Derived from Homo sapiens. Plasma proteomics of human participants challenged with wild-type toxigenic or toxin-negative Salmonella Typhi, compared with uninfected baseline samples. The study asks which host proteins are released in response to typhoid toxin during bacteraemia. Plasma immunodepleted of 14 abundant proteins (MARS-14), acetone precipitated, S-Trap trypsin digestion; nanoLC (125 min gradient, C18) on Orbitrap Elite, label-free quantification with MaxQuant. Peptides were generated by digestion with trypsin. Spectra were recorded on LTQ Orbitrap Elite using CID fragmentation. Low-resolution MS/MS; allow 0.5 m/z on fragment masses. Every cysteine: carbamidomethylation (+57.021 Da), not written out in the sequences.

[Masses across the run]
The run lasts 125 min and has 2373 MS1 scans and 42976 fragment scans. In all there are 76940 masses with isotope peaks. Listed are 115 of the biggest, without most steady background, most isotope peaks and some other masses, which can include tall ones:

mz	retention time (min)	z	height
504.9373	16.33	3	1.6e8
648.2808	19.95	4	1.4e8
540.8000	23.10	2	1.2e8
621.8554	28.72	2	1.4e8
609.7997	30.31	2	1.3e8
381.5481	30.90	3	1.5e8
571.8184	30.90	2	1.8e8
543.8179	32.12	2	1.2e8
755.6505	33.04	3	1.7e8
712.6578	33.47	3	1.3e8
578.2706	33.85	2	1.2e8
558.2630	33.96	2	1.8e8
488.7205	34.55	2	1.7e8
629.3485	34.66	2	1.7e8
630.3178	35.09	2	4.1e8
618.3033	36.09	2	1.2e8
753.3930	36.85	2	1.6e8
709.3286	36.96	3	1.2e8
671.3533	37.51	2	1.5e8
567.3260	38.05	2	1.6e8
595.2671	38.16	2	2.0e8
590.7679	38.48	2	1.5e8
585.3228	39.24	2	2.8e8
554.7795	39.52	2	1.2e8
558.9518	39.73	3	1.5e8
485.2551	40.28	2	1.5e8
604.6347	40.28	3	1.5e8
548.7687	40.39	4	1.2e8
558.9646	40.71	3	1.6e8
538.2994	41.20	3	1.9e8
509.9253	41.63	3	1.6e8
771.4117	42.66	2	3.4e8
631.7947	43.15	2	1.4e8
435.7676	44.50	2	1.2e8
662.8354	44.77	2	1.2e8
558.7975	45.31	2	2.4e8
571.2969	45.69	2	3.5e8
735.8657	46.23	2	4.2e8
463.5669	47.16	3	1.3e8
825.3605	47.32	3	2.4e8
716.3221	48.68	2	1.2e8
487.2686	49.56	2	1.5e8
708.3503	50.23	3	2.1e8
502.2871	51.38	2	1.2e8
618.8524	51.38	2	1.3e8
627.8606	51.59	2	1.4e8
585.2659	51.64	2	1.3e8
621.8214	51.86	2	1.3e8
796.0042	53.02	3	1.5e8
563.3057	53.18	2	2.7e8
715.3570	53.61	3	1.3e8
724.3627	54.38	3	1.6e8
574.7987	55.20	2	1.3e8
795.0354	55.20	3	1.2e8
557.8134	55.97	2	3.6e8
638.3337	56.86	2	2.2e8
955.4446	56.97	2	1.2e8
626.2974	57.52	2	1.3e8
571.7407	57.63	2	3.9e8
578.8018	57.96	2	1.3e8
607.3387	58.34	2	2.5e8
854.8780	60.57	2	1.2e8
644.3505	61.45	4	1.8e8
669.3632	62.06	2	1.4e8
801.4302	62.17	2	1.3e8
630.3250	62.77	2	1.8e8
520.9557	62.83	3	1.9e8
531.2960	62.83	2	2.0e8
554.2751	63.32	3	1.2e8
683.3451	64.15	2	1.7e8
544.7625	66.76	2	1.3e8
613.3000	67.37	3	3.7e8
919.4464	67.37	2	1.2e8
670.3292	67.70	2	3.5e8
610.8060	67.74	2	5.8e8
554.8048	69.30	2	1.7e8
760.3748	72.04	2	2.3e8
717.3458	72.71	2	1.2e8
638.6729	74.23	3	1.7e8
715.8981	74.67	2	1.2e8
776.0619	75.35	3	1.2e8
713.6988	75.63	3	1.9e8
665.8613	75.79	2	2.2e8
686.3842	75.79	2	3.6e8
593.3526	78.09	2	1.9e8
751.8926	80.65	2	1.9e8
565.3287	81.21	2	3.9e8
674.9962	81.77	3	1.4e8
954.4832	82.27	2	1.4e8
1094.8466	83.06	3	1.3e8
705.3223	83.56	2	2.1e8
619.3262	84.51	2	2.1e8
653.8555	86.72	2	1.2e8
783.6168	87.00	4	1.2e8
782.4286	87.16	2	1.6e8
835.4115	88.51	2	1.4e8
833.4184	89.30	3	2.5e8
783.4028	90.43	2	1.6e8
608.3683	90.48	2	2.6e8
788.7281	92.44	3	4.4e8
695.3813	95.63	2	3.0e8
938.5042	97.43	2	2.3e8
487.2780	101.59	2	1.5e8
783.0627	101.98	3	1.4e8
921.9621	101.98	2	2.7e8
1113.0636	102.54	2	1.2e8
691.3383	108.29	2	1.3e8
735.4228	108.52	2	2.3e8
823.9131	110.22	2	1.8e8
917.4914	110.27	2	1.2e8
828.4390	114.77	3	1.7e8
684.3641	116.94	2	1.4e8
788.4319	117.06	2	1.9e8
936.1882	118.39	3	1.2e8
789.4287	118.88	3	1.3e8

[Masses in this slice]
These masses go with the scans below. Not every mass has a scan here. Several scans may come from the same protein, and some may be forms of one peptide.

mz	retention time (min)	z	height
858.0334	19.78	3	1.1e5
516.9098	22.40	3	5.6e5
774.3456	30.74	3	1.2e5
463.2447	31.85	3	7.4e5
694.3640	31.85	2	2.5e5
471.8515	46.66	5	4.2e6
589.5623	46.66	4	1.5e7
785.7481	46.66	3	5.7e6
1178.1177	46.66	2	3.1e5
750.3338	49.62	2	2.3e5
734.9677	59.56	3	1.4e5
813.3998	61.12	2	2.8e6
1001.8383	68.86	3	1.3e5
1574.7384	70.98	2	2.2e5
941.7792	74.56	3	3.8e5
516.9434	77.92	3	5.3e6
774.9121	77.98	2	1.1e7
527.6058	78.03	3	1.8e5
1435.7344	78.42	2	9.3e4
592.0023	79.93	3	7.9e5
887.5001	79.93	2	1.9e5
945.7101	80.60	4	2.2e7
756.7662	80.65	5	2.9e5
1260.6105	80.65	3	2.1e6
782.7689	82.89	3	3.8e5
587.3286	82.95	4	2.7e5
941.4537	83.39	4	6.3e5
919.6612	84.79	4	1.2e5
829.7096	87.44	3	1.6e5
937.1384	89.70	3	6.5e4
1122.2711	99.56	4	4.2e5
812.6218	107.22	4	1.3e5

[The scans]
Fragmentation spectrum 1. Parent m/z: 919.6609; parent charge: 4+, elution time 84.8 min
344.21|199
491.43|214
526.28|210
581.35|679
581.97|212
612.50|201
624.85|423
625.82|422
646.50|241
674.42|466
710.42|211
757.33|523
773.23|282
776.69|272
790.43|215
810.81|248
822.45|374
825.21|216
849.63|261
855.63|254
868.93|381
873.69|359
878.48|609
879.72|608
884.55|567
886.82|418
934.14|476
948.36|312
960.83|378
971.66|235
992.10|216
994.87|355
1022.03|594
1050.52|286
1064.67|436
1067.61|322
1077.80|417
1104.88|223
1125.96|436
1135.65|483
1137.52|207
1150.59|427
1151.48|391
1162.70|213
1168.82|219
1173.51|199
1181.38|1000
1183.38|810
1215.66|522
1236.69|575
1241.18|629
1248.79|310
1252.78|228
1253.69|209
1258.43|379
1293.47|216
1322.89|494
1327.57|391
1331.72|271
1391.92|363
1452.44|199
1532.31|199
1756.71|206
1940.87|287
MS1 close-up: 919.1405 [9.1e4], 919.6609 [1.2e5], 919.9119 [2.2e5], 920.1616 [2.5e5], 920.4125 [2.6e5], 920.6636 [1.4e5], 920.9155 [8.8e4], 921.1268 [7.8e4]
Candidate peptides:
* AD(-h2o)DKVYPGEQYTYMLLATEEQSPGEGDGNCVTR (15%)
* ADD(-h2o)KVYPGEQYTYMLLATEEQSPGEGDGNCVTR (15%)
Too few site-determining ions to place the modification firmly.
Protein: Ceruloplasmin (CP, P00450), if the peptide is right
Fragment annotation (best match): 581.35 is y11²⁺; 624.85 is b11²⁺ or y12²⁺; 646.50 is a6; 674.42 is b6; 757.33 is b13²⁺; 822.45 is b14²⁺; 878.48 is y8; 960.83 is y18²⁺; 1064.67 is y10; 1067.61 is b10-H2O; 1150.59 is b20²⁺; 1248.79 is y12 or b11; 1258.43 is b22²⁺; 1331.72 is b12-H2O; 1756.71 is b15; 1940.87 is b17

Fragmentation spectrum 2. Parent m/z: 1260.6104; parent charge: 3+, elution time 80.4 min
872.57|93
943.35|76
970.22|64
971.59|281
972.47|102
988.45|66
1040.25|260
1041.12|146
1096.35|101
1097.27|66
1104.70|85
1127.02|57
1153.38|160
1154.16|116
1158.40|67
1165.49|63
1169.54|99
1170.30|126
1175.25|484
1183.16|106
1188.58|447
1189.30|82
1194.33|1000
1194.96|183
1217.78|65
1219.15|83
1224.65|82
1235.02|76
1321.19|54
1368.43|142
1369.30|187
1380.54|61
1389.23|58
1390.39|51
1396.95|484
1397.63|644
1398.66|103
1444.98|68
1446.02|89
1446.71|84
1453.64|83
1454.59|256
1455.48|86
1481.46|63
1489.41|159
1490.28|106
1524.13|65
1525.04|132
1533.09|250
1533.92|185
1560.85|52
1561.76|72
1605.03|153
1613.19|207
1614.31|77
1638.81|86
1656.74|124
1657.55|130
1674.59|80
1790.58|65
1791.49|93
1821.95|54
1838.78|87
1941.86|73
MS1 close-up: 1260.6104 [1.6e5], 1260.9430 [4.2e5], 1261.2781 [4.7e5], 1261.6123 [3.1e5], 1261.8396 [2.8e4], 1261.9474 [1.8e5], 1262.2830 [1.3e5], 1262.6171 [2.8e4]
Candidate peptides:
* SLGPNSCSANGPGLYLIHGPNLYCYSDVEKLNAAK (99%)
Protein: Hemopexin (HPX, P02790)
Fragment annotation: 872.57 is y8; 971.59 is y17²⁺; 988.45 is b10; 1040.25 is y18²⁺; 1096.35 is y19²⁺; 1104.70 is y30³⁺; 1153.38 is y20²⁺; 1175.25 is y32³⁺; 1183.16 is b23-H2O²⁺; 1188.58 is b33³⁺; 1194.33 is y33³⁺; 1235.02 is y21²⁺; 1368.43 is y24²⁺; 1396.95 is y25²⁺; 1397.63 is y12; 1398.66 is y12 iso1; 1453.64 is y26²⁺; 1454.59 is b27²⁺; 1489.41 is y27²⁺; 1533.09 is y28²⁺; 1613.19 is y29²⁺; 1656.74 is y30²⁺ or y14-NH3; 1790.58 is y33²⁺; 1821.95 is b18-NH3; 1838.78 is b18; 1941.86 is y17

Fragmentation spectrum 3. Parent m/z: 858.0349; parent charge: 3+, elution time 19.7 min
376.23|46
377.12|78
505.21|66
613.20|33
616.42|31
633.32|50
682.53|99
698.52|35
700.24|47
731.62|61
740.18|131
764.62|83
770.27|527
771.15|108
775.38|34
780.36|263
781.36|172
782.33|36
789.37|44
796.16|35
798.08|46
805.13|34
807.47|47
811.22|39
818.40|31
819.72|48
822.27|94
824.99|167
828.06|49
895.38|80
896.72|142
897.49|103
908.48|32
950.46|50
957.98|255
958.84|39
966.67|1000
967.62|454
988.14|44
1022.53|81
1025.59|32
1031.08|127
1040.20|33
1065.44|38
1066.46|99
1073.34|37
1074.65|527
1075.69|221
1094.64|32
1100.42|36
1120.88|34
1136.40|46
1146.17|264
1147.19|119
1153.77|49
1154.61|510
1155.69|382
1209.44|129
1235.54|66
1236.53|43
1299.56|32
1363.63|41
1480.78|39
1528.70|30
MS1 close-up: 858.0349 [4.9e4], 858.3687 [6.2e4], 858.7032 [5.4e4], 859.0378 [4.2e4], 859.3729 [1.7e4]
Candidate peptides:
* TYCSEPEKVDKD(-h2o)NEDFQESNR (50%)
* TYCSEPEKVDKDNE(-h2o)DFQESNR (35%)
* TYCSEPEKVDKDNED(-h2o)FQESNR (5%)
Too few site-determining ions to place the modification firmly.
Protein: Ceruloplasmin (CP, P00450)
Fragment annotation (best match): 376.23 is y3; 505.21 is y4; 633.32 is y5; 682.53 is y11²⁺; 740.18 is y12²⁺; 770.27 is y19³⁺; 780.36 is y6; 781.36 is y6 iso1; 789.37 is y13²⁺; 895.38 is y7; 896.72 is b15²⁺; 966.67 is y16²⁺; 1031.08 is y17²⁺; 1066.46 is a9; 1074.65 is y18²⁺; 1094.64 is b9; 1154.61 is y19²⁺; 1209.44 is b10; 1235.54 is y10; 1236.53 is y10 iso1; 1363.63 is y11

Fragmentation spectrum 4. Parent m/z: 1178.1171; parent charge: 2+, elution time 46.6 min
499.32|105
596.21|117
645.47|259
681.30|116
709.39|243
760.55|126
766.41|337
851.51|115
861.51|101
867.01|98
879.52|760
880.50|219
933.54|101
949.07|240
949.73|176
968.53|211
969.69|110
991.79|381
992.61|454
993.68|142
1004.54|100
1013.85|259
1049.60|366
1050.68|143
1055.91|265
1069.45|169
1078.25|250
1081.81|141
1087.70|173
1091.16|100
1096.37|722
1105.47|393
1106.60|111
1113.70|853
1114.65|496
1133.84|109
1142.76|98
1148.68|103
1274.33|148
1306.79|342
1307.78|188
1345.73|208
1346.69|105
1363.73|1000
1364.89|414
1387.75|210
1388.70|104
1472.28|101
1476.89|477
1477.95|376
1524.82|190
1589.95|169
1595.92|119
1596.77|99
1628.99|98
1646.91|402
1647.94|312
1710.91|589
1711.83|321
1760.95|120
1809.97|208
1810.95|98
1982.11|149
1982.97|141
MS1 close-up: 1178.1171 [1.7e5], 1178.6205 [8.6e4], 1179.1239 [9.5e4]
Candidate peptides:
* AEEEHLGILGPQLHADVGDKVK (99%)
Protein: Ceruloplasmin (CP, P00450)
Fragment annotation: 596.21 is b5; 645.47 is y6; 681.30 is a6; 709.39 is b6; 760.55 is y7; 766.41 is b7; 851.51 is a8; 861.51 is b8-H2O; 879.52 is b8; 880.50 is b8 iso1; 949.07 is y18²⁺; 968.53 is y9; 969.69 is y9 iso1; 991.79 is b19²⁺; 992.61 is b9; 993.68 is b9 iso1; 1013.85 is y19²⁺; 1049.60 is b10; 1050.68 is b10 iso1; 1078.25 is y20²⁺; 1081.81 is y10; 1133.84 is y21-H2O²⁺; 1142.76 is y21²⁺; 1306.79 is y12; 1307.78 is y12 iso1; 1345.73 is y13-H2O; 1346.69 is y13-H2O iso1; 1363.73 is y13; 1364.89 is y13 iso1; 1387.75 is b13; 1388.70 is b13 iso1; 1476.89 is y14; 1477.95 is y14 iso1; 1524.82 is b14; 1589.95 is y15; 1595.92 is b15; 1596.77 is b15 iso1; 1628.99 is y16-H2O; 1646.91 is y16; 1647.94 is y16 iso1; 1710.91 is b16; 1711.83 is b16 iso1; 1809.97 is b17; 1810.95 is b17 iso1; 1982.11 is b19; 1982.97 is b19 iso1

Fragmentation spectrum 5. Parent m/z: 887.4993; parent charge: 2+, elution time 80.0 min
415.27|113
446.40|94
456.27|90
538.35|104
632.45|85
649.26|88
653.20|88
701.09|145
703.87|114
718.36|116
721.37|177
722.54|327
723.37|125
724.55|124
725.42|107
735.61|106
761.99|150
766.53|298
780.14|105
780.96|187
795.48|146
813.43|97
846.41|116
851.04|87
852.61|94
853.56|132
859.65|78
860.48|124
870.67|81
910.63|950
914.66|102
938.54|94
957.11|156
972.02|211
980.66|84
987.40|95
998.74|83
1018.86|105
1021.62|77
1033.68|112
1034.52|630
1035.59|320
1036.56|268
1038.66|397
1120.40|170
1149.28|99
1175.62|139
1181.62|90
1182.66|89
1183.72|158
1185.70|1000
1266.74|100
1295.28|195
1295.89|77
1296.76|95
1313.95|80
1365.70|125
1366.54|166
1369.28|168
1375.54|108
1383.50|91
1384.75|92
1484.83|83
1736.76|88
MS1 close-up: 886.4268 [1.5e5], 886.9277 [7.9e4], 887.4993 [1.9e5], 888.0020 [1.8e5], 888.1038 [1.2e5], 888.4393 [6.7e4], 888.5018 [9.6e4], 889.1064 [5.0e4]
Candidate peptides:
* LEMSKFQPTLLTLPR (99%)
Protein: Plasma protease C1 inhibitor (SERPING1, P05155)
Fragment annotation: 701.09 is y12²⁺; 718.36 is b6-H2O; 766.53 is y13²⁺; 795.48 is y7-H2O; 813.43 is y7; 846.41 is b7-H2O; 910.63 is y8; 1021.62 is y9-NH3; 1034.52 is a9; 1038.66 is y9; 1175.62 is b10; 1185.70 is y10; 1295.89 is y11-H2O; 1296.76 is y11-NH3; 1313.95 is y11; 1484.83 is b13-H2O

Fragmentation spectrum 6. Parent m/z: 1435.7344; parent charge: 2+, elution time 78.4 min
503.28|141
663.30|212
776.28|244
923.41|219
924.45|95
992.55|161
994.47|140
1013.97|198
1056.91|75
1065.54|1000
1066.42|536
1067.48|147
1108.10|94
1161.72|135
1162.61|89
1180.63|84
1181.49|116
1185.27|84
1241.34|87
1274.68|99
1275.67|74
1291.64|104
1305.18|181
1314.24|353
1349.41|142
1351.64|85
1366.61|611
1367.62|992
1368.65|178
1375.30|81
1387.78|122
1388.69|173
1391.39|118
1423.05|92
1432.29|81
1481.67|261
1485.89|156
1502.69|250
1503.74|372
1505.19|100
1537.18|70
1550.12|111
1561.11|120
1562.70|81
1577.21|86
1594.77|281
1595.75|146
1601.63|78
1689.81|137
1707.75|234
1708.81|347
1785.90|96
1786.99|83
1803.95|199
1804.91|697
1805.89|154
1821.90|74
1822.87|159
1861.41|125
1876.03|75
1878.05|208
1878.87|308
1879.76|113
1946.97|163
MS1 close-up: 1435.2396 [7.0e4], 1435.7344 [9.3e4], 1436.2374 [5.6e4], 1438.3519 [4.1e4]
Candidate peptides:
* LEKEVGTPHGIILDSVDAAFICPGSSR picked at isotope +2 (99%)
Protein: Hemopexin (HPX, P02790)
Fragment annotation: 503.28 is y5; 663.30 is y6; 776.28 is y7; 923.41 is y8; 924.45 is y8 iso1; 994.47 is y9; 1056.91 is y20²⁺; 1065.54 is y10; 1066.42 is y10 iso1; 1161.72 is b11; 1162.61 is b11 iso1; 1180.63 is y11; 1185.27 is y23²⁺; 1274.68 is b12; 1275.67 is b12 iso1; 1366.61 is y13; 1387.78 is b13; 1481.67 is y14; 1485.89 is b14-NH3; 1502.69 is b14; 1594.77 is y15; 1595.75 is y15 iso1; 1689.81 is y16-H2O; 1707.75 is y16; 1785.90 is b17-H2O; 1786.99 is b17-H2O iso1; 1803.95 is b17; 1878.05 is y18

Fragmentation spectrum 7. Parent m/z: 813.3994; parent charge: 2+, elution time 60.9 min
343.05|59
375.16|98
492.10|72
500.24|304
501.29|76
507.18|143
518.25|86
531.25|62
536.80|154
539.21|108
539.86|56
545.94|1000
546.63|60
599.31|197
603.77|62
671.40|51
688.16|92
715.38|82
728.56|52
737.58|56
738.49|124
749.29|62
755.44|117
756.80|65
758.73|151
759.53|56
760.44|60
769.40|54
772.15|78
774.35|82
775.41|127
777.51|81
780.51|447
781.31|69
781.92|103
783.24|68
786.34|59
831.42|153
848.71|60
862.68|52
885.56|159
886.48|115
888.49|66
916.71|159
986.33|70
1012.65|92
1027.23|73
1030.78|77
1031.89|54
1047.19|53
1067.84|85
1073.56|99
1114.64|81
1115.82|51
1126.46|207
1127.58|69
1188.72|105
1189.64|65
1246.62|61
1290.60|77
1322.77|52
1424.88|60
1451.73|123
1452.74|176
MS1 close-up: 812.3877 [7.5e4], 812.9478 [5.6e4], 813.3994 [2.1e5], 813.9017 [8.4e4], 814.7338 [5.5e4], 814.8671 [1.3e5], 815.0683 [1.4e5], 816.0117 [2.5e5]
Candidate peptides:
* (fo)-QYTDSTFRVPVER (90%)
Protein: Ceruloplasmin (CP, P00450)
Fragment annotation: 500.24 is y4; 501.29 is y4 iso1; 518.25 is b4-H2O; 536.80 is y9-H2O²⁺; 545.94 is y9²⁺; 599.31 is y5; 738.49 is y6-NH3; 755.44 is y6; 885.56 is y7-NH3; 886.48 is y7-NH3 iso1; 1073.56 is y9-NH3; 1126.46 is b9; 1127.58 is b9 iso1; 1451.73 is b12 or y12-H2O; 1452.74 is y12-NH3

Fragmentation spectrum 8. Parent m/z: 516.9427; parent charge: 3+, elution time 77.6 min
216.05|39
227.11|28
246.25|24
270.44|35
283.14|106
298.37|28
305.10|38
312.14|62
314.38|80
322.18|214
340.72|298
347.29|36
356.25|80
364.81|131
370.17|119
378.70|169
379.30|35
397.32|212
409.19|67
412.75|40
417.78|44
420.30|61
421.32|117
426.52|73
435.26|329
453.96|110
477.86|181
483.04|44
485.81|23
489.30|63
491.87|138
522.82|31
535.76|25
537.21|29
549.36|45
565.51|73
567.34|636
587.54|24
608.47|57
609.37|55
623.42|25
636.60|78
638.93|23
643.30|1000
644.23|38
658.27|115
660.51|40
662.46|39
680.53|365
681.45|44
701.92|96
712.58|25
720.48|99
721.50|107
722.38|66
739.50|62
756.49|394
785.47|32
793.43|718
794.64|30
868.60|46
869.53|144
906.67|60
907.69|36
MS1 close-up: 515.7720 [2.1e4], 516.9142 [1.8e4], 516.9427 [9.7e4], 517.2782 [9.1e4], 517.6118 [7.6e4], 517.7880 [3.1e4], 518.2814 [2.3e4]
Candidate peptides:
* RQDNEILIFWSK (99%)
Protein: C-reactive protein (CRP, P02741)
Fragment annotation: 322.18 is b5²⁺; 340.72 is y5²⁺; 370.17 is b6-H2O²⁺ or b6-NH3²⁺; 378.70 is b6²⁺; 397.32 is y6²⁺; 420.30 is y3; 435.26 is b7²⁺; 453.96 is y7²⁺; 491.87 is b8²⁺; 549.36 is y4-H2O; 565.51 is b9²⁺; 567.34 is y4; 643.30 is b5; 644.23 is b5 iso1; 658.27 is b10²⁺; 662.46 is y5-H2O; 680.53 is y5; 681.45 is y5 iso1; 701.92 is b11²⁺; 756.49 is b6; 793.43 is y6; 869.53 is b7; 906.67 is y7; 907.69 is y7 iso1

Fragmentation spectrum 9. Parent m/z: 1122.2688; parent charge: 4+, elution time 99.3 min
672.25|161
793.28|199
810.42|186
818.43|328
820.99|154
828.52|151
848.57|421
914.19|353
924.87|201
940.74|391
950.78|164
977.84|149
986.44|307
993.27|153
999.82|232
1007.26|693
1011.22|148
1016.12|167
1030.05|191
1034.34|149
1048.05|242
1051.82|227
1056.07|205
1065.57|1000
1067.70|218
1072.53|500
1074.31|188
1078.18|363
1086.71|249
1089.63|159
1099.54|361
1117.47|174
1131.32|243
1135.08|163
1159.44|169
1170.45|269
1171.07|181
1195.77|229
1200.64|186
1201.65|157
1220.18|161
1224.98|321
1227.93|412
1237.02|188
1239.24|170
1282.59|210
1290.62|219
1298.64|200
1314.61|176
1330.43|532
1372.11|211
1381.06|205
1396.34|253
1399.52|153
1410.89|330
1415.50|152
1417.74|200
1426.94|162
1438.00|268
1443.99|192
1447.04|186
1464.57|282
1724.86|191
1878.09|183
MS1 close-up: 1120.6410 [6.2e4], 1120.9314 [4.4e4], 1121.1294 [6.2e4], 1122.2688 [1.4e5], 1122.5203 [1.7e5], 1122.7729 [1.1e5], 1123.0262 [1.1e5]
Candidate peptides:
* RDTANLFPQTSLTLHMWPDTEGTFNVECLTTDHYTGGMK picked at isotope +1 (70%)
* RDTANLFPQTSLTLHMWPDTEGTFN(deam)VECLTTDHYTGGMK (10%)
Protein: Ceruloplasmin (CP, P00450), if the peptide is right
Fragment annotation (best match): 793.28 is y7; 818.43 is b7; 848.57 is b15²⁺; 914.19 is b16²⁺; 1007.26 is b17²⁺; 1016.12 is y18²⁺; 1048.05 is y27³⁺; 1131.32 is y20²⁺; 1227.93 is b21²⁺; 1237.02 is y22²⁺; 1330.43 is y23²⁺; 1381.06 is b24²⁺; 1417.74 is a13; 1438.00 is b25²⁺ or y38-H2O³⁺; 1443.99 is y38³⁺; 1464.57 is y25²⁺

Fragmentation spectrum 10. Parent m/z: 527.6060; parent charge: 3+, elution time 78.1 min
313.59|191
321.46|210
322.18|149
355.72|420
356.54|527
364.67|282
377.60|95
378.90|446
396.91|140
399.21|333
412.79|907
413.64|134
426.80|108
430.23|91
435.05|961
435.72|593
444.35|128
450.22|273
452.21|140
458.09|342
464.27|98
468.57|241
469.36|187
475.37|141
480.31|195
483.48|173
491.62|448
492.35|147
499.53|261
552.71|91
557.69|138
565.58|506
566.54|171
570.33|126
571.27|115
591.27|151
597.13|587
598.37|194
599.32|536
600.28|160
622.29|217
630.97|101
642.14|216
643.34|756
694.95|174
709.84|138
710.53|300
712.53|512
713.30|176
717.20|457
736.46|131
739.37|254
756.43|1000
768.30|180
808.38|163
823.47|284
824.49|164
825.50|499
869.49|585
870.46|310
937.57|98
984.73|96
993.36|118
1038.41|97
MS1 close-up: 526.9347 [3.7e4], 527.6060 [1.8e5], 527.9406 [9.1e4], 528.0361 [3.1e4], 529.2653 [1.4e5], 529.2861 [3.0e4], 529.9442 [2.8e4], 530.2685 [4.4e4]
Compared with scan 8, the neutral mass is about 31.99 Da heavier. The peaks in common include that scan's b5, b5²⁺, b6, b6²⁺, b7, b7²⁺ and b9²⁺. Shifted by that mass: that scan's y3 to 452.21, y4 to 599.32, y5 to 712.53, y6 to 825.50.
Candidate peptides:
* RQDNEILIFW(diox)SK (85%)
Protein: C-reactive protein (CRP, P02741)
Fragment annotation: 322.18 is b5²⁺; 378.90 is b6²⁺; 435.72 is b7²⁺; 452.21 is y3; 565.58 is b9²⁺; 591.27 is y9²⁺; 599.32 is y4; 600.28 is y4 iso1; 643.34 is b5; 712.53 is y5; 756.43 is b6; 825.50 is y6; 869.49 is b7; 870.46 is b7 iso1

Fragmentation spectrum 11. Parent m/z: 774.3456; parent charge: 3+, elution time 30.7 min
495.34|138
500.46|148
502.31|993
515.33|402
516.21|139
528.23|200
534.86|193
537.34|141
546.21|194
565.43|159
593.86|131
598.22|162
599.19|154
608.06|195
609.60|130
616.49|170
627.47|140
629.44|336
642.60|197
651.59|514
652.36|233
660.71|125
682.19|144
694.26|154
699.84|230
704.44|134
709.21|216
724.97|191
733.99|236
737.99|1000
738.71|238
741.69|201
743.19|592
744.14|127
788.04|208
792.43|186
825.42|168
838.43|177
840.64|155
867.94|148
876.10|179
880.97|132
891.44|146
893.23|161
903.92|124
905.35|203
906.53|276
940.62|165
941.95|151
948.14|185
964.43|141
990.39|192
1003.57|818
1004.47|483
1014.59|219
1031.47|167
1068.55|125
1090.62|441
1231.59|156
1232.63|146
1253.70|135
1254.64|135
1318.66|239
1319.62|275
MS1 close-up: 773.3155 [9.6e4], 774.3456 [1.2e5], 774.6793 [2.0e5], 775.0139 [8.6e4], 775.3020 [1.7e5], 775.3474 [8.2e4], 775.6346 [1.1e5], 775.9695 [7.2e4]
Candidate peptides:
* FNKNNEGTYYSPNYNPQS(fo)R (85%)
Protein: Ceruloplasmin (CP, P00450)
Fragment annotation: 502.31 is y8²⁺; 515.33 is y4; 516.21 is y4 iso1; 534.86 is b9²⁺; 616.49 is b10²⁺; 627.47 is y10²⁺; 629.44 is y5; 709.21 is y11²⁺; 788.04 is y13²⁺; 792.43 is y6; 903.92 is b15²⁺; 906.53 is y7; 1003.57 is y8; 1004.47 is y8 iso1; 1068.55 is b9; 1090.62 is y9; 1231.59 is b10; 1232.63 is b10 iso1; 1253.70 is y10; 1318.66 is b11

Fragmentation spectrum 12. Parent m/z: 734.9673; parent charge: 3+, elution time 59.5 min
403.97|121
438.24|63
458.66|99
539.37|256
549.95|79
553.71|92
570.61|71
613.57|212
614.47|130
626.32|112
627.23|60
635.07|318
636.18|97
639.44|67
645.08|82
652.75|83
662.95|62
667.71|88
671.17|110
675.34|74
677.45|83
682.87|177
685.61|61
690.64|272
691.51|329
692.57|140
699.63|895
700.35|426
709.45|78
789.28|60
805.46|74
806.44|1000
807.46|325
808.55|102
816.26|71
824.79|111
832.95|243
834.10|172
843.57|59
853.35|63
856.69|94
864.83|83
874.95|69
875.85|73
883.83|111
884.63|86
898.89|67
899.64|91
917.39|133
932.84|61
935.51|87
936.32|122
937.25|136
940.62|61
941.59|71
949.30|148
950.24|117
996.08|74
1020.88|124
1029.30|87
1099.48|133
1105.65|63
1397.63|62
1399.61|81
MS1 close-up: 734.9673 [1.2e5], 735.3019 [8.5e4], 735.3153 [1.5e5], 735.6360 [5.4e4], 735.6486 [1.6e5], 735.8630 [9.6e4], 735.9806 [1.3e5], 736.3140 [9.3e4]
Candidate peptides:
* MHSM(ox)N(-nh3)GFMYGNQPGLTMCK (30%)
* M(ox)HSMN(-nh3)GFMYGNQPGLTMCK (25%)
* MHSM(ox)NGFMYGN(-nh3)QPGLTMCK (5%)
Too few site-determining ions to place the modification firmly.
Protein: Ceruloplasmin (CP, P00450), if the peptide is right
Fragment annotation (best match): 403.97 is y7²⁺; 438.24 is y3; 539.37 is y4; 549.95 is b9²⁺; 553.71 is y10²⁺; 635.07 is y11²⁺; 691.51 is y18³⁺ or y12-H2O²⁺; 699.63 is b12²⁺; 700.35 is y12²⁺; 709.45 is y6; 789.28 is y7-NH3; 806.44 is y7; 807.46 is y7 iso1; 832.95 is b15²⁺; 883.83 is b16²⁺; 917.39 is b8-H2O or y8-NH3; 935.51 is b8; 949.30 is b17²⁺; 1029.30 is b18²⁺; 1105.65 is y10; 1397.63 is b12; 1399.61 is y12

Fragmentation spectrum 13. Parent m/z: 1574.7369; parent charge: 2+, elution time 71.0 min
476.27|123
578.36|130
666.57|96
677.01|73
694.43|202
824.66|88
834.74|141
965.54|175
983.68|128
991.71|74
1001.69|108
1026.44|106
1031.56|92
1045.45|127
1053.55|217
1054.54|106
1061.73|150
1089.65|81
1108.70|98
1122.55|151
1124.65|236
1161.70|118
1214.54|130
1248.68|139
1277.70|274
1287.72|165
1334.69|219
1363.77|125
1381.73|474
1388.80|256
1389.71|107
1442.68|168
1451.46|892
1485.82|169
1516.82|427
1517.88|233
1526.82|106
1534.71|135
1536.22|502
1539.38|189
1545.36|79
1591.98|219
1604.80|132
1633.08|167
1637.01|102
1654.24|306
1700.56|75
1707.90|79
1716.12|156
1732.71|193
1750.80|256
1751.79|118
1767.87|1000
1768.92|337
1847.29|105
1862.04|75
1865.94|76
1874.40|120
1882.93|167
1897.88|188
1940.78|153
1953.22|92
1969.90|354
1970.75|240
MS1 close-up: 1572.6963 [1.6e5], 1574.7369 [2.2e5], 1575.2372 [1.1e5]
Candidate peptides:
* CSPHLVLSALTSDNHGATYAFSGTHYWR (90%)
Protein: Hemopexin (HPX, P02790)
Fragment annotation: 578.36 is b5-NH3; 694.43 is b6; 965.54 is b9; 1053.55 is y8; 1054.54 is y8 iso1; 1124.65 is y9; 1161.70 is b11-H2O; 1248.68 is b12-H2O; 1277.70 is y23²⁺; 1287.72 is y10; 1363.77 is b13-H2O; 1381.73 is b13; 1388.80 is y11; 1389.71 is y11 iso1; 1451.46 is y26²⁺; 1485.82 is y27-H2O²⁺; 1516.82 is y13; 1517.88 is y13 iso1; 1767.87 is y15; 1768.92 is y15 iso1; 1862.04 is b18; 1865.94 is y16-NH3; 1882.93 is y16; 1969.90 is y17; 1970.75 is y17 iso1

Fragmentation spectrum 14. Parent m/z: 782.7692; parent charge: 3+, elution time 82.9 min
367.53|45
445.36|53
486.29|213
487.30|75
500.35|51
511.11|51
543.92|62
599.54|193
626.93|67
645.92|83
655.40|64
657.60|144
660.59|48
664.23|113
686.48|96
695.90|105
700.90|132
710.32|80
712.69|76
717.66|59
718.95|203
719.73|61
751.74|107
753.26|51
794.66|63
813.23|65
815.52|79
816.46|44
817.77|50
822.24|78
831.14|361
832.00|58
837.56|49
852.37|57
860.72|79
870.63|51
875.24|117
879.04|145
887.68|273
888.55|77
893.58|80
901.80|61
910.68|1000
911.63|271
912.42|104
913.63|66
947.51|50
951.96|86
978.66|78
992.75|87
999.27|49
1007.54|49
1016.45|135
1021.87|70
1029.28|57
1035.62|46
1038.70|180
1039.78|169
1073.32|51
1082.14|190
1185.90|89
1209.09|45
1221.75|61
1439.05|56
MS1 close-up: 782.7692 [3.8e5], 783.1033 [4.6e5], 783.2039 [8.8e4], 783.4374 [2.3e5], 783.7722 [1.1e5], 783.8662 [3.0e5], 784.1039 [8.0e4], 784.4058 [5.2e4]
Compared with scan 5, the neutral mass is about 572.30 Da heavier. Shared peaks include scan 5's y8, y9, y10 and y12²⁺.
Candidate peptides:
* AIMEKLEMSKFQPTLLTLPR (99%)
Protein: Plasma protease C1 inhibitor (SERPING1, P05155)
Fragment annotation: 445.36 is b4; 486.29 is y4; 487.30 is y4 iso1; 599.54 is y5; 645.92 is b11-H2O²⁺; 657.60 is y11²⁺; 686.48 is b6; 700.90 is y12²⁺; 712.69 is y6; 718.95 is b12²⁺; 815.52 is b7; 816.46 is b7 iso1; 831.14 is y14²⁺; 887.68 is y15²⁺; 893.58 is y8-NH3; 910.68 is y8; 911.63 is y8 iso1; 951.96 is y16²⁺; 1016.45 is y17²⁺; 1029.28 is b18-H2O²⁺; 1038.70 is y9; 1185.90 is y10

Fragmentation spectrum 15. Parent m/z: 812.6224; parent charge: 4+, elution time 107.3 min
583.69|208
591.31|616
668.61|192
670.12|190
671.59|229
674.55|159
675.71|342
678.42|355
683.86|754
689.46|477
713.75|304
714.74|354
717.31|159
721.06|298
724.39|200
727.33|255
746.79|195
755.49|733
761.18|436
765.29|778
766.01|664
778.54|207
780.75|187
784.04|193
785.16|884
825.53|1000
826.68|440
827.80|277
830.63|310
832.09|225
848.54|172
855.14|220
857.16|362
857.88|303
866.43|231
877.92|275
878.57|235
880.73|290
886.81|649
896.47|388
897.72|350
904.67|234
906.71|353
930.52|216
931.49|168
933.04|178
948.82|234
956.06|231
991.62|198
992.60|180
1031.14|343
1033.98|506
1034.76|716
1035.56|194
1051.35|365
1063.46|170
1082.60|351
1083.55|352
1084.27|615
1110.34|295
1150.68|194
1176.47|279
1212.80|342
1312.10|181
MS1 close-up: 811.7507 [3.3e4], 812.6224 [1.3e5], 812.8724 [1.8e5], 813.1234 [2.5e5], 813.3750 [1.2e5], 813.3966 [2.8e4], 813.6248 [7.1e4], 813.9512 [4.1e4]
Candidate peptides: none found

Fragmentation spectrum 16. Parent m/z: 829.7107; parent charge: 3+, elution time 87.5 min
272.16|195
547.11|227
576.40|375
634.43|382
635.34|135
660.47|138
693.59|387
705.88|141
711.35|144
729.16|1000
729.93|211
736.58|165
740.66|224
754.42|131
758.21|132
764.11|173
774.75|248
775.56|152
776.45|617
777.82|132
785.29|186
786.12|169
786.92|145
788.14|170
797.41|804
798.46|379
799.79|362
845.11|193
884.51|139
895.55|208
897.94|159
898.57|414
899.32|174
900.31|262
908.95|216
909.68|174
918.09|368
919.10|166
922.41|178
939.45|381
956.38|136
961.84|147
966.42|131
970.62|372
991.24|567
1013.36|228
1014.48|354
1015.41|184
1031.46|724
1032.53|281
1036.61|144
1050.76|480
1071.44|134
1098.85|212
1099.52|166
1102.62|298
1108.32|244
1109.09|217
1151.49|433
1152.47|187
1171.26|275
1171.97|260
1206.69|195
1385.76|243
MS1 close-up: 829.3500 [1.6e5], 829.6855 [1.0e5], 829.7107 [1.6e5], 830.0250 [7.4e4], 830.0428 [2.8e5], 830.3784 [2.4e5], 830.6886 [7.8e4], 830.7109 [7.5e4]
Candidate peptides:
* SGAGTED(-h2o)SACIPWAYYSTVDQVK (15%)
* SGAGT(-h2o)EDSACIPWAYYSTVDQVK (10%)
* SGAGTE(-h2o)DSACIPWAYYSTVDQVK (5%)
Too few site-determining ions to place the modification firmly.
Protein: Ceruloplasmin (CP, P00450), if the peptide is right
Fragment annotation (best match): 693.59 is b14²⁺; 729.16 is y12²⁺; 758.21 is b9; 774.75 is b15²⁺; 776.45 is y7; 785.29 is y13²⁺; 900.31 is b10-H2O or b17²⁺; 922.41 is y8-NH3; 939.45 is y8; 991.24 is b19-H2O²⁺; 1031.46 is b11; 1032.53 is b11 iso1; 1102.62 is y9; 1108.32 is y19²⁺; 1171.26 is b22²⁺; 1171.97 is y21²⁺; 1385.76 is b14

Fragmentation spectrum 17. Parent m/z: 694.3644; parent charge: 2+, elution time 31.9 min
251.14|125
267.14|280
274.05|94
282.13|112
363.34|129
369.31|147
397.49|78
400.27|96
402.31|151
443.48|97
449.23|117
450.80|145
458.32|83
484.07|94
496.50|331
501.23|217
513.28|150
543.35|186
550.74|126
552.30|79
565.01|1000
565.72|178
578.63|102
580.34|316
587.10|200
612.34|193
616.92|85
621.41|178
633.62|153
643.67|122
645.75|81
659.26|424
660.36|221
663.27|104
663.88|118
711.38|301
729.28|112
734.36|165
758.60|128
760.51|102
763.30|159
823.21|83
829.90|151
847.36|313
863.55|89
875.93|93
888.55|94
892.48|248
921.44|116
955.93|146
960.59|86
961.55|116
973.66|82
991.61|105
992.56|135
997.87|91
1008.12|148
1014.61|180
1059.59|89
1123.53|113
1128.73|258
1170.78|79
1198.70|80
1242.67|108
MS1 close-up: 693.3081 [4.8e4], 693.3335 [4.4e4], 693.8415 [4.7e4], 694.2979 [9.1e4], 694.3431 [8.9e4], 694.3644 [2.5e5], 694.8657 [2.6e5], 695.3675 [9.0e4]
Candidate peptides:
* (fo)-AETGDKVYVHLK (90%)
Protein: Ceruloplasmin (CP, P00450)
Fragment annotation: 369.31 is b4-H2O; 397.49 is y3; 496.50 is y4; 565.01 is b10²⁺; 580.34 is y10²⁺; 612.34 is b6-H2O; 659.26 is y5; 660.36 is y5 iso1; 711.38 is b7-H2O; 729.28 is b7; 758.60 is y6; 892.48 is b8; 973.66 is b9-H2O; 991.61 is b9; 1128.73 is b10

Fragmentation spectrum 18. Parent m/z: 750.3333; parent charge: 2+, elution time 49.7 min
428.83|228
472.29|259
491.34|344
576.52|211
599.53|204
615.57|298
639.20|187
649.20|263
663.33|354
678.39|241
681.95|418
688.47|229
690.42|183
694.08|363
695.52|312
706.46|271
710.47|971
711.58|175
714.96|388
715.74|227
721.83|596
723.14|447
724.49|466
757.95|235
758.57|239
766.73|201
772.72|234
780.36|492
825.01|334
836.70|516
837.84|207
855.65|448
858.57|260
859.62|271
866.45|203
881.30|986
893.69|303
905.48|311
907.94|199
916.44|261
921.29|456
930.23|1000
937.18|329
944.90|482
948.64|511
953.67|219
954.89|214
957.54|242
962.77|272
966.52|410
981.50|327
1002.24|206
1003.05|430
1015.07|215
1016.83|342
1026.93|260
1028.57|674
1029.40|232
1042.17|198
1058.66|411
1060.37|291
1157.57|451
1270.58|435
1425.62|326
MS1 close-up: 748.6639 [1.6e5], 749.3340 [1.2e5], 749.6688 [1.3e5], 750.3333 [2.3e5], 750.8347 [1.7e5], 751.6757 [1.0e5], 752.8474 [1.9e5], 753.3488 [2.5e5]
Candidate peptides:
* TQLEFMSQ(deam)QCAR (85%)
* TQLEFMSQQ(deam)CAR (10%)
Too few site-determining ions to place the modification firmly.
Protein: A disintegrin and metalloproteinase with thrombospondin motifs 13 (ADAMTS13, Q76LX8)
Fragment annotation (best match): 472.29 is b4; 663.33 is y5; 881.30 is y7; 966.52 is b8; 1028.57 is y8; 1029.40 is y8 iso1; 1157.57 is y9; 1270.58 is y10

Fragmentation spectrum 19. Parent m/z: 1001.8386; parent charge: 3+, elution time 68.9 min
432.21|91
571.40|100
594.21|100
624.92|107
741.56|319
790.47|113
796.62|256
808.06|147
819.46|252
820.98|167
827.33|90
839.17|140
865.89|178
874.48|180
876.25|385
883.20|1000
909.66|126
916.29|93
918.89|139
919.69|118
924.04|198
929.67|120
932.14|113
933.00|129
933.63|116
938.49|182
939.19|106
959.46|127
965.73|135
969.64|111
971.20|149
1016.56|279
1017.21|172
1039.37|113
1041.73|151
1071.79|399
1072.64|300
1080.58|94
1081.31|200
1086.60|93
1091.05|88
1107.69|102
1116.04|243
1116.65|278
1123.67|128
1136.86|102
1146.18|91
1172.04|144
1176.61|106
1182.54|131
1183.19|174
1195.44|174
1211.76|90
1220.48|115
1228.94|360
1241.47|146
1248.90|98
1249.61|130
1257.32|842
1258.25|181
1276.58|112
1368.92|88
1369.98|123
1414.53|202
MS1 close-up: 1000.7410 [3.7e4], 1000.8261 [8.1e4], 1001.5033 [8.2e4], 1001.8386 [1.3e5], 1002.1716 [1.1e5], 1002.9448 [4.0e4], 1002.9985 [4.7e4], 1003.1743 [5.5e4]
Candidate peptides:
* DTCLGPQAQAPVPADFCQHLPKPVTVR picked at isotope +1 (90%)
Protein: A disintegrin and metalloproteinase with thrombospondin motifs 13 (ADAMTS13, Q76LX8)
Fragment annotation: 571.40 is y5; 741.56 is y12²⁺; 796.62 is y7; 876.25 is y24³⁺; 883.20 is y15²⁺; 909.66 is y8; 929.67 is y25³⁺; 933.00 is y16²⁺; 1016.56 is y18²⁺; 1071.79 is y19-H2O²⁺; 1080.58 is y19²⁺; 1116.04 is y20²⁺; 1228.94 is y22²⁺; 1257.32 is y23²⁺

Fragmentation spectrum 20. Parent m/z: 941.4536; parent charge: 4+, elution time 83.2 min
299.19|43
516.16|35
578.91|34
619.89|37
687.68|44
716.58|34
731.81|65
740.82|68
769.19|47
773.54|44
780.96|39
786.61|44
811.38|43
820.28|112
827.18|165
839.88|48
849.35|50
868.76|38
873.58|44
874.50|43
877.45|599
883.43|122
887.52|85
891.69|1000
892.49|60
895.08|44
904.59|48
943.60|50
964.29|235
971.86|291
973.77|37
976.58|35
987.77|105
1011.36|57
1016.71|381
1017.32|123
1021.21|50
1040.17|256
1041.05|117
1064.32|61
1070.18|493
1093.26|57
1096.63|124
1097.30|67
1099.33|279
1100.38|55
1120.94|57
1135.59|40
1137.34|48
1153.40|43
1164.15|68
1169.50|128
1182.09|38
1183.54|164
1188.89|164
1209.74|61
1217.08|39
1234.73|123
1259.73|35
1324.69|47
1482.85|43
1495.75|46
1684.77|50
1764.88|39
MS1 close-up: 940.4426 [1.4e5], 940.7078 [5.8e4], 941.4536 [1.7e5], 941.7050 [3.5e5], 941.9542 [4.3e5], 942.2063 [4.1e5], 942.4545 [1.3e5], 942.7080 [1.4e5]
Candidate peptides: unidentified

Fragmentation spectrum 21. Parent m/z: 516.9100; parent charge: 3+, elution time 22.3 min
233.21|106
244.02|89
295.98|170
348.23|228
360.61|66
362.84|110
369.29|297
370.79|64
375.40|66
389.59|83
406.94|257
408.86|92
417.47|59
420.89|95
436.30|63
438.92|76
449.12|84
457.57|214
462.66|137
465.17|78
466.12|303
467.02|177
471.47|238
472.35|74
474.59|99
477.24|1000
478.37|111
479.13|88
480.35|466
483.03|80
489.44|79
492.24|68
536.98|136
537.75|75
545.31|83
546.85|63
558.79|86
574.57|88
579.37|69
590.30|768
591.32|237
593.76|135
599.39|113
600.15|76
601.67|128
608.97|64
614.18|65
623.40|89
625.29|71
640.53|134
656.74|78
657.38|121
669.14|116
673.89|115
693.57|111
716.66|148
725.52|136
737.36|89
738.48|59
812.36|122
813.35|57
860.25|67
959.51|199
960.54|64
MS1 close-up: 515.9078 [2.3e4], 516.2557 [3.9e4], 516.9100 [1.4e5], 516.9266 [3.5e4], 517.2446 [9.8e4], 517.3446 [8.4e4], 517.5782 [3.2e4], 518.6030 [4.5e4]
Candidate peptides:
* VNKDD(-h2o)EEFIESNK (30%)
* VNKD(-h2o)DEEFIESNK (20%)
* VNKDDE(-h2o)EFIESNK (20%)
* VNKDDEE(-h2o)FIESNK (20%)
Too few site-determining ions to place the modification firmly.
Protein: Ceruloplasmin (CP, P00450)
Fragment annotation (best match): 348.23 is y3; 369.29 is y6²⁺; 406.94 is b7²⁺; 471.47 is b8-H2O²⁺; 477.24 is y4; 478.37 is y4 iso1; 480.35 is b8²⁺; 489.44 is y8-H2O²⁺; 536.98 is b9²⁺; 546.85 is y9²⁺; 590.30 is y5; 591.32 is y5 iso1; 725.52 is y12²⁺; 737.36 is y6; 812.36 is b7; 813.35 is b7 iso1; 959.51 is b8; 960.54 is b8 iso1

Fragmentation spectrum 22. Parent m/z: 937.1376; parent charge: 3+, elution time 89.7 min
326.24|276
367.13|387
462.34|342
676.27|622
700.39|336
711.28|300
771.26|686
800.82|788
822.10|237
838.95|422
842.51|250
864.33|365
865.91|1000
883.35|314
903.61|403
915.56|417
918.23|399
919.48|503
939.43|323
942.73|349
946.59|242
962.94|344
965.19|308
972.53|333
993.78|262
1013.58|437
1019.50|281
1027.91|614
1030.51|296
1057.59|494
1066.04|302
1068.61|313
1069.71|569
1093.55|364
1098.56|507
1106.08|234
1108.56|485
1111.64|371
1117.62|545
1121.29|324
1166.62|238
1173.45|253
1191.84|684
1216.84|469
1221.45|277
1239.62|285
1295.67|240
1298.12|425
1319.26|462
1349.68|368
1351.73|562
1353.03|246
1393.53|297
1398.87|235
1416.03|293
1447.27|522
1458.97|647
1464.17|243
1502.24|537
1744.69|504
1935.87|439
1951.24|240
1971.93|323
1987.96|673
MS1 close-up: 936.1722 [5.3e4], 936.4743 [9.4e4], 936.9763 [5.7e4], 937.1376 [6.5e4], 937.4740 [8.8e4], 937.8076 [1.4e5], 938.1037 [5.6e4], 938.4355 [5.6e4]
Candidate peptides:
* GYPKLLQDEFPGIPSPLDAAVECHR (90%)
Protein: Hemopexin (HPX, P02790)
Fragment annotation: 676.27 is y12²⁺; 700.39 is y5; 771.26 is y6; 822.10 is b15²⁺; 842.51 is y7; 883.35 is y16²⁺; 915.56 is b8; 918.23 is b17-H2O²⁺ or y24³⁺; 1069.71 is y19²⁺; 1191.84 is b10; 1351.73 is y12; 1458.97 is b13

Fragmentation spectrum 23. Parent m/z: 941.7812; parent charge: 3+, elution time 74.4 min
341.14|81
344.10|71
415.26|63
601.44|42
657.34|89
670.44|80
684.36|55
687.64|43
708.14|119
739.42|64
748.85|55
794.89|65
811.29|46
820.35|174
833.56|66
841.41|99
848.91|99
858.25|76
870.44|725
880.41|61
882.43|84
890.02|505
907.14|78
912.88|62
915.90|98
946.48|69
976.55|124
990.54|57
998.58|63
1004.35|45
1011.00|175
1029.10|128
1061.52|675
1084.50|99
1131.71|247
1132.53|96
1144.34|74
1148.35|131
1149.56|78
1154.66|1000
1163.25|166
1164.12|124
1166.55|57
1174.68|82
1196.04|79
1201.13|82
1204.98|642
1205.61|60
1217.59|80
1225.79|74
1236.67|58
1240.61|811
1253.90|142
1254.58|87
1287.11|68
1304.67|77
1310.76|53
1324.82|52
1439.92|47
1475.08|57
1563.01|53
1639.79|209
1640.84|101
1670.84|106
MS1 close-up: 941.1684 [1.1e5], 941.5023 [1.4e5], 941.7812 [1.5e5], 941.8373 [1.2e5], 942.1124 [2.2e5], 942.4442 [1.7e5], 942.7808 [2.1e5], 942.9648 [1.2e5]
Candidate peptides:
* SGAQATWTELPWPHEKVD(-h2o)GALCMEK (55%)
* SGAQATWTELPWPHEKVDGALCME(-h2o)K (25%)
Too few site-determining ions to place the modification firmly.
Protein: Hemopexin (HPX, P02790), if the peptide is right
Fragment annotation (best match): 341.14 is y5²⁺; 344.10 is b4; 415.26 is b5; 684.36 is b7-H2O; 708.14 is y18³⁺; 739.42 is y13-H2O²⁺; 841.41 is y14²⁺; 870.44 is y22³⁺; 890.02 is y15²⁺; 912.88 is y24³⁺; 946.48 is y16²⁺; 1004.35 is y9; 1011.00 is y17²⁺; 1061.52 is y18²⁺; 1154.66 is y19²⁺; 1196.04 is y20-H2O²⁺; 1204.98 is y20²⁺; 1240.61 is y21²⁺; 1304.67 is y22²⁺; 1310.76 is b12-H2O

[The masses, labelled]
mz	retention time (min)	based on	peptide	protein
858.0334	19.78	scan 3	TYCSEPEKVDKD(-h2o)NEDFQESNR (site uncertain)	CP
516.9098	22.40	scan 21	VNKDD(-h2o)EEFIESNK (site uncertain)	CP
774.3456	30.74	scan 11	FNKNNEGTYYSPNYNPQS(fo)R	CP
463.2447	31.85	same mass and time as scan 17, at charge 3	(fo)-AETGDKVYVHLK	CP
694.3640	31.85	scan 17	(fo)-AETGDKVYVHLK	CP
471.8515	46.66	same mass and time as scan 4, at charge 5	AEEEHLGILGPQLHADVGDKVK	CP
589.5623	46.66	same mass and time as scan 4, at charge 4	AEEEHLGILGPQLHADVGDKVK	CP
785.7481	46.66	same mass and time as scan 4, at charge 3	AEEEHLGILGPQLHADVGDKVK	CP
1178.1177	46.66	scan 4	AEEEHLGILGPQLHADVGDKVK	CP
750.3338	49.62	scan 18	TQLEFMSQ(deam)QCAR (site uncertain)	ADAMTS13
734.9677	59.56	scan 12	MHSM(ox)N(-nh3)GFMYGNQPGLTMCK (only a guess)	CP, if the peptide is right
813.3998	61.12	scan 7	(fo)-QYTDSTFRVPVER	CP
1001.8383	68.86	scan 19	DTCLGPQAQAPVPADFCQHLPKPVTVR picked at isotope +1	ADAMTS13
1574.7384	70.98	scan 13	CSPHLVLSALTSDNHGATYAFSGTHYWR	HPX
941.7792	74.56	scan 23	SGAQATWTELPWPHEKVD(-h2o)GALCMEK (uncertain)	HPX, if the peptide is right
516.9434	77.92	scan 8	RQDNEILIFWSK	CRP
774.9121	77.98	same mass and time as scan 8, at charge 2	RQDNEILIFWSK	CRP
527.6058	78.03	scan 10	RQDNEILIFW(diox)SK	CRP
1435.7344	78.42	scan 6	LEKEVGTPHGIILDSVDAAFICPGSSR picked at isotope +2	HPX
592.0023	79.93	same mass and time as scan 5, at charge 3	LEMSKFQPTLLTLPR	SERPING1
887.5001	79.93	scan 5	LEMSKFQPTLLTLPR	SERPING1
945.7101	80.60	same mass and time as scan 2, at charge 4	SLGPNSCSANGPGLYLIHGPNLYCYSDVEKLNAAK	HPX
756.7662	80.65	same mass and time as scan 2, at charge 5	SLGPNSCSANGPGLYLIHGPNLYCYSDVEKLNAAK	HPX
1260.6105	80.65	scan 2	SLGPNSCSANGPGLYLIHGPNLYCYSDVEKLNAAK	HPX
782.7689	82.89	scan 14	AIMEKLEMSKFQPTLLTLPR	SERPING1
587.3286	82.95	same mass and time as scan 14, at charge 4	AIMEKLEMSKFQPTLLTLPR	SERPING1
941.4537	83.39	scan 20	unassigned	-
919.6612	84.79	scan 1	AD(-h2o)DKVYPGEQYTYMLLATEEQSPGEGDGNCVTR (only a guess)	CP, if the peptide is right
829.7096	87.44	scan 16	SGAGTED(-h2o)SACIPWAYYSTVDQVK (only a guess)	CP, if the peptide is right
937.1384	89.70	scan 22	GYPKLLQDEFPGIPSPLDAAVECHR	HPX
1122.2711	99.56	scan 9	RDTANLFPQTSLTLHMWPDTEGTFNVECLTTDHYTGGMK picked at isotope +1 (uncertain)	CP, if the peptide is right
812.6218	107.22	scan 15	unassigned	-

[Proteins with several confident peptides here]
- Scans 2, 6, 13 and 22: 4 peptides of Hemopexin (HPX, P02790). These scans cover residues 127-151, 257-284, 345-371 and 412-446 of its 462 residues. Scan 23 may belong here too.
- Scans 3, 4, 7, 11, 17 and 21: 6 peptides of Ceruloplasmin (CP, P00450). These scans cover residues 99-110, 238-258, 482-500, 786-798, 800-821 and 945-957 of its 1065 residues. Scans 1, 9, 12 and 16 may belong here too.
- Scans 5 and 14: 2 peptides of Plasma protease C1 inhibitor (SERPING1, P05155). These scans cover residues 381-400 of its 500 residues.
- Scans 18 and 19: 2 peptides of A disintegrin and metalloproteinase with thrombospondin motifs 13 (ADAMTS13, Q76LX8). These scans cover residues 441-452 and 1097-1123 of its 1427 residues.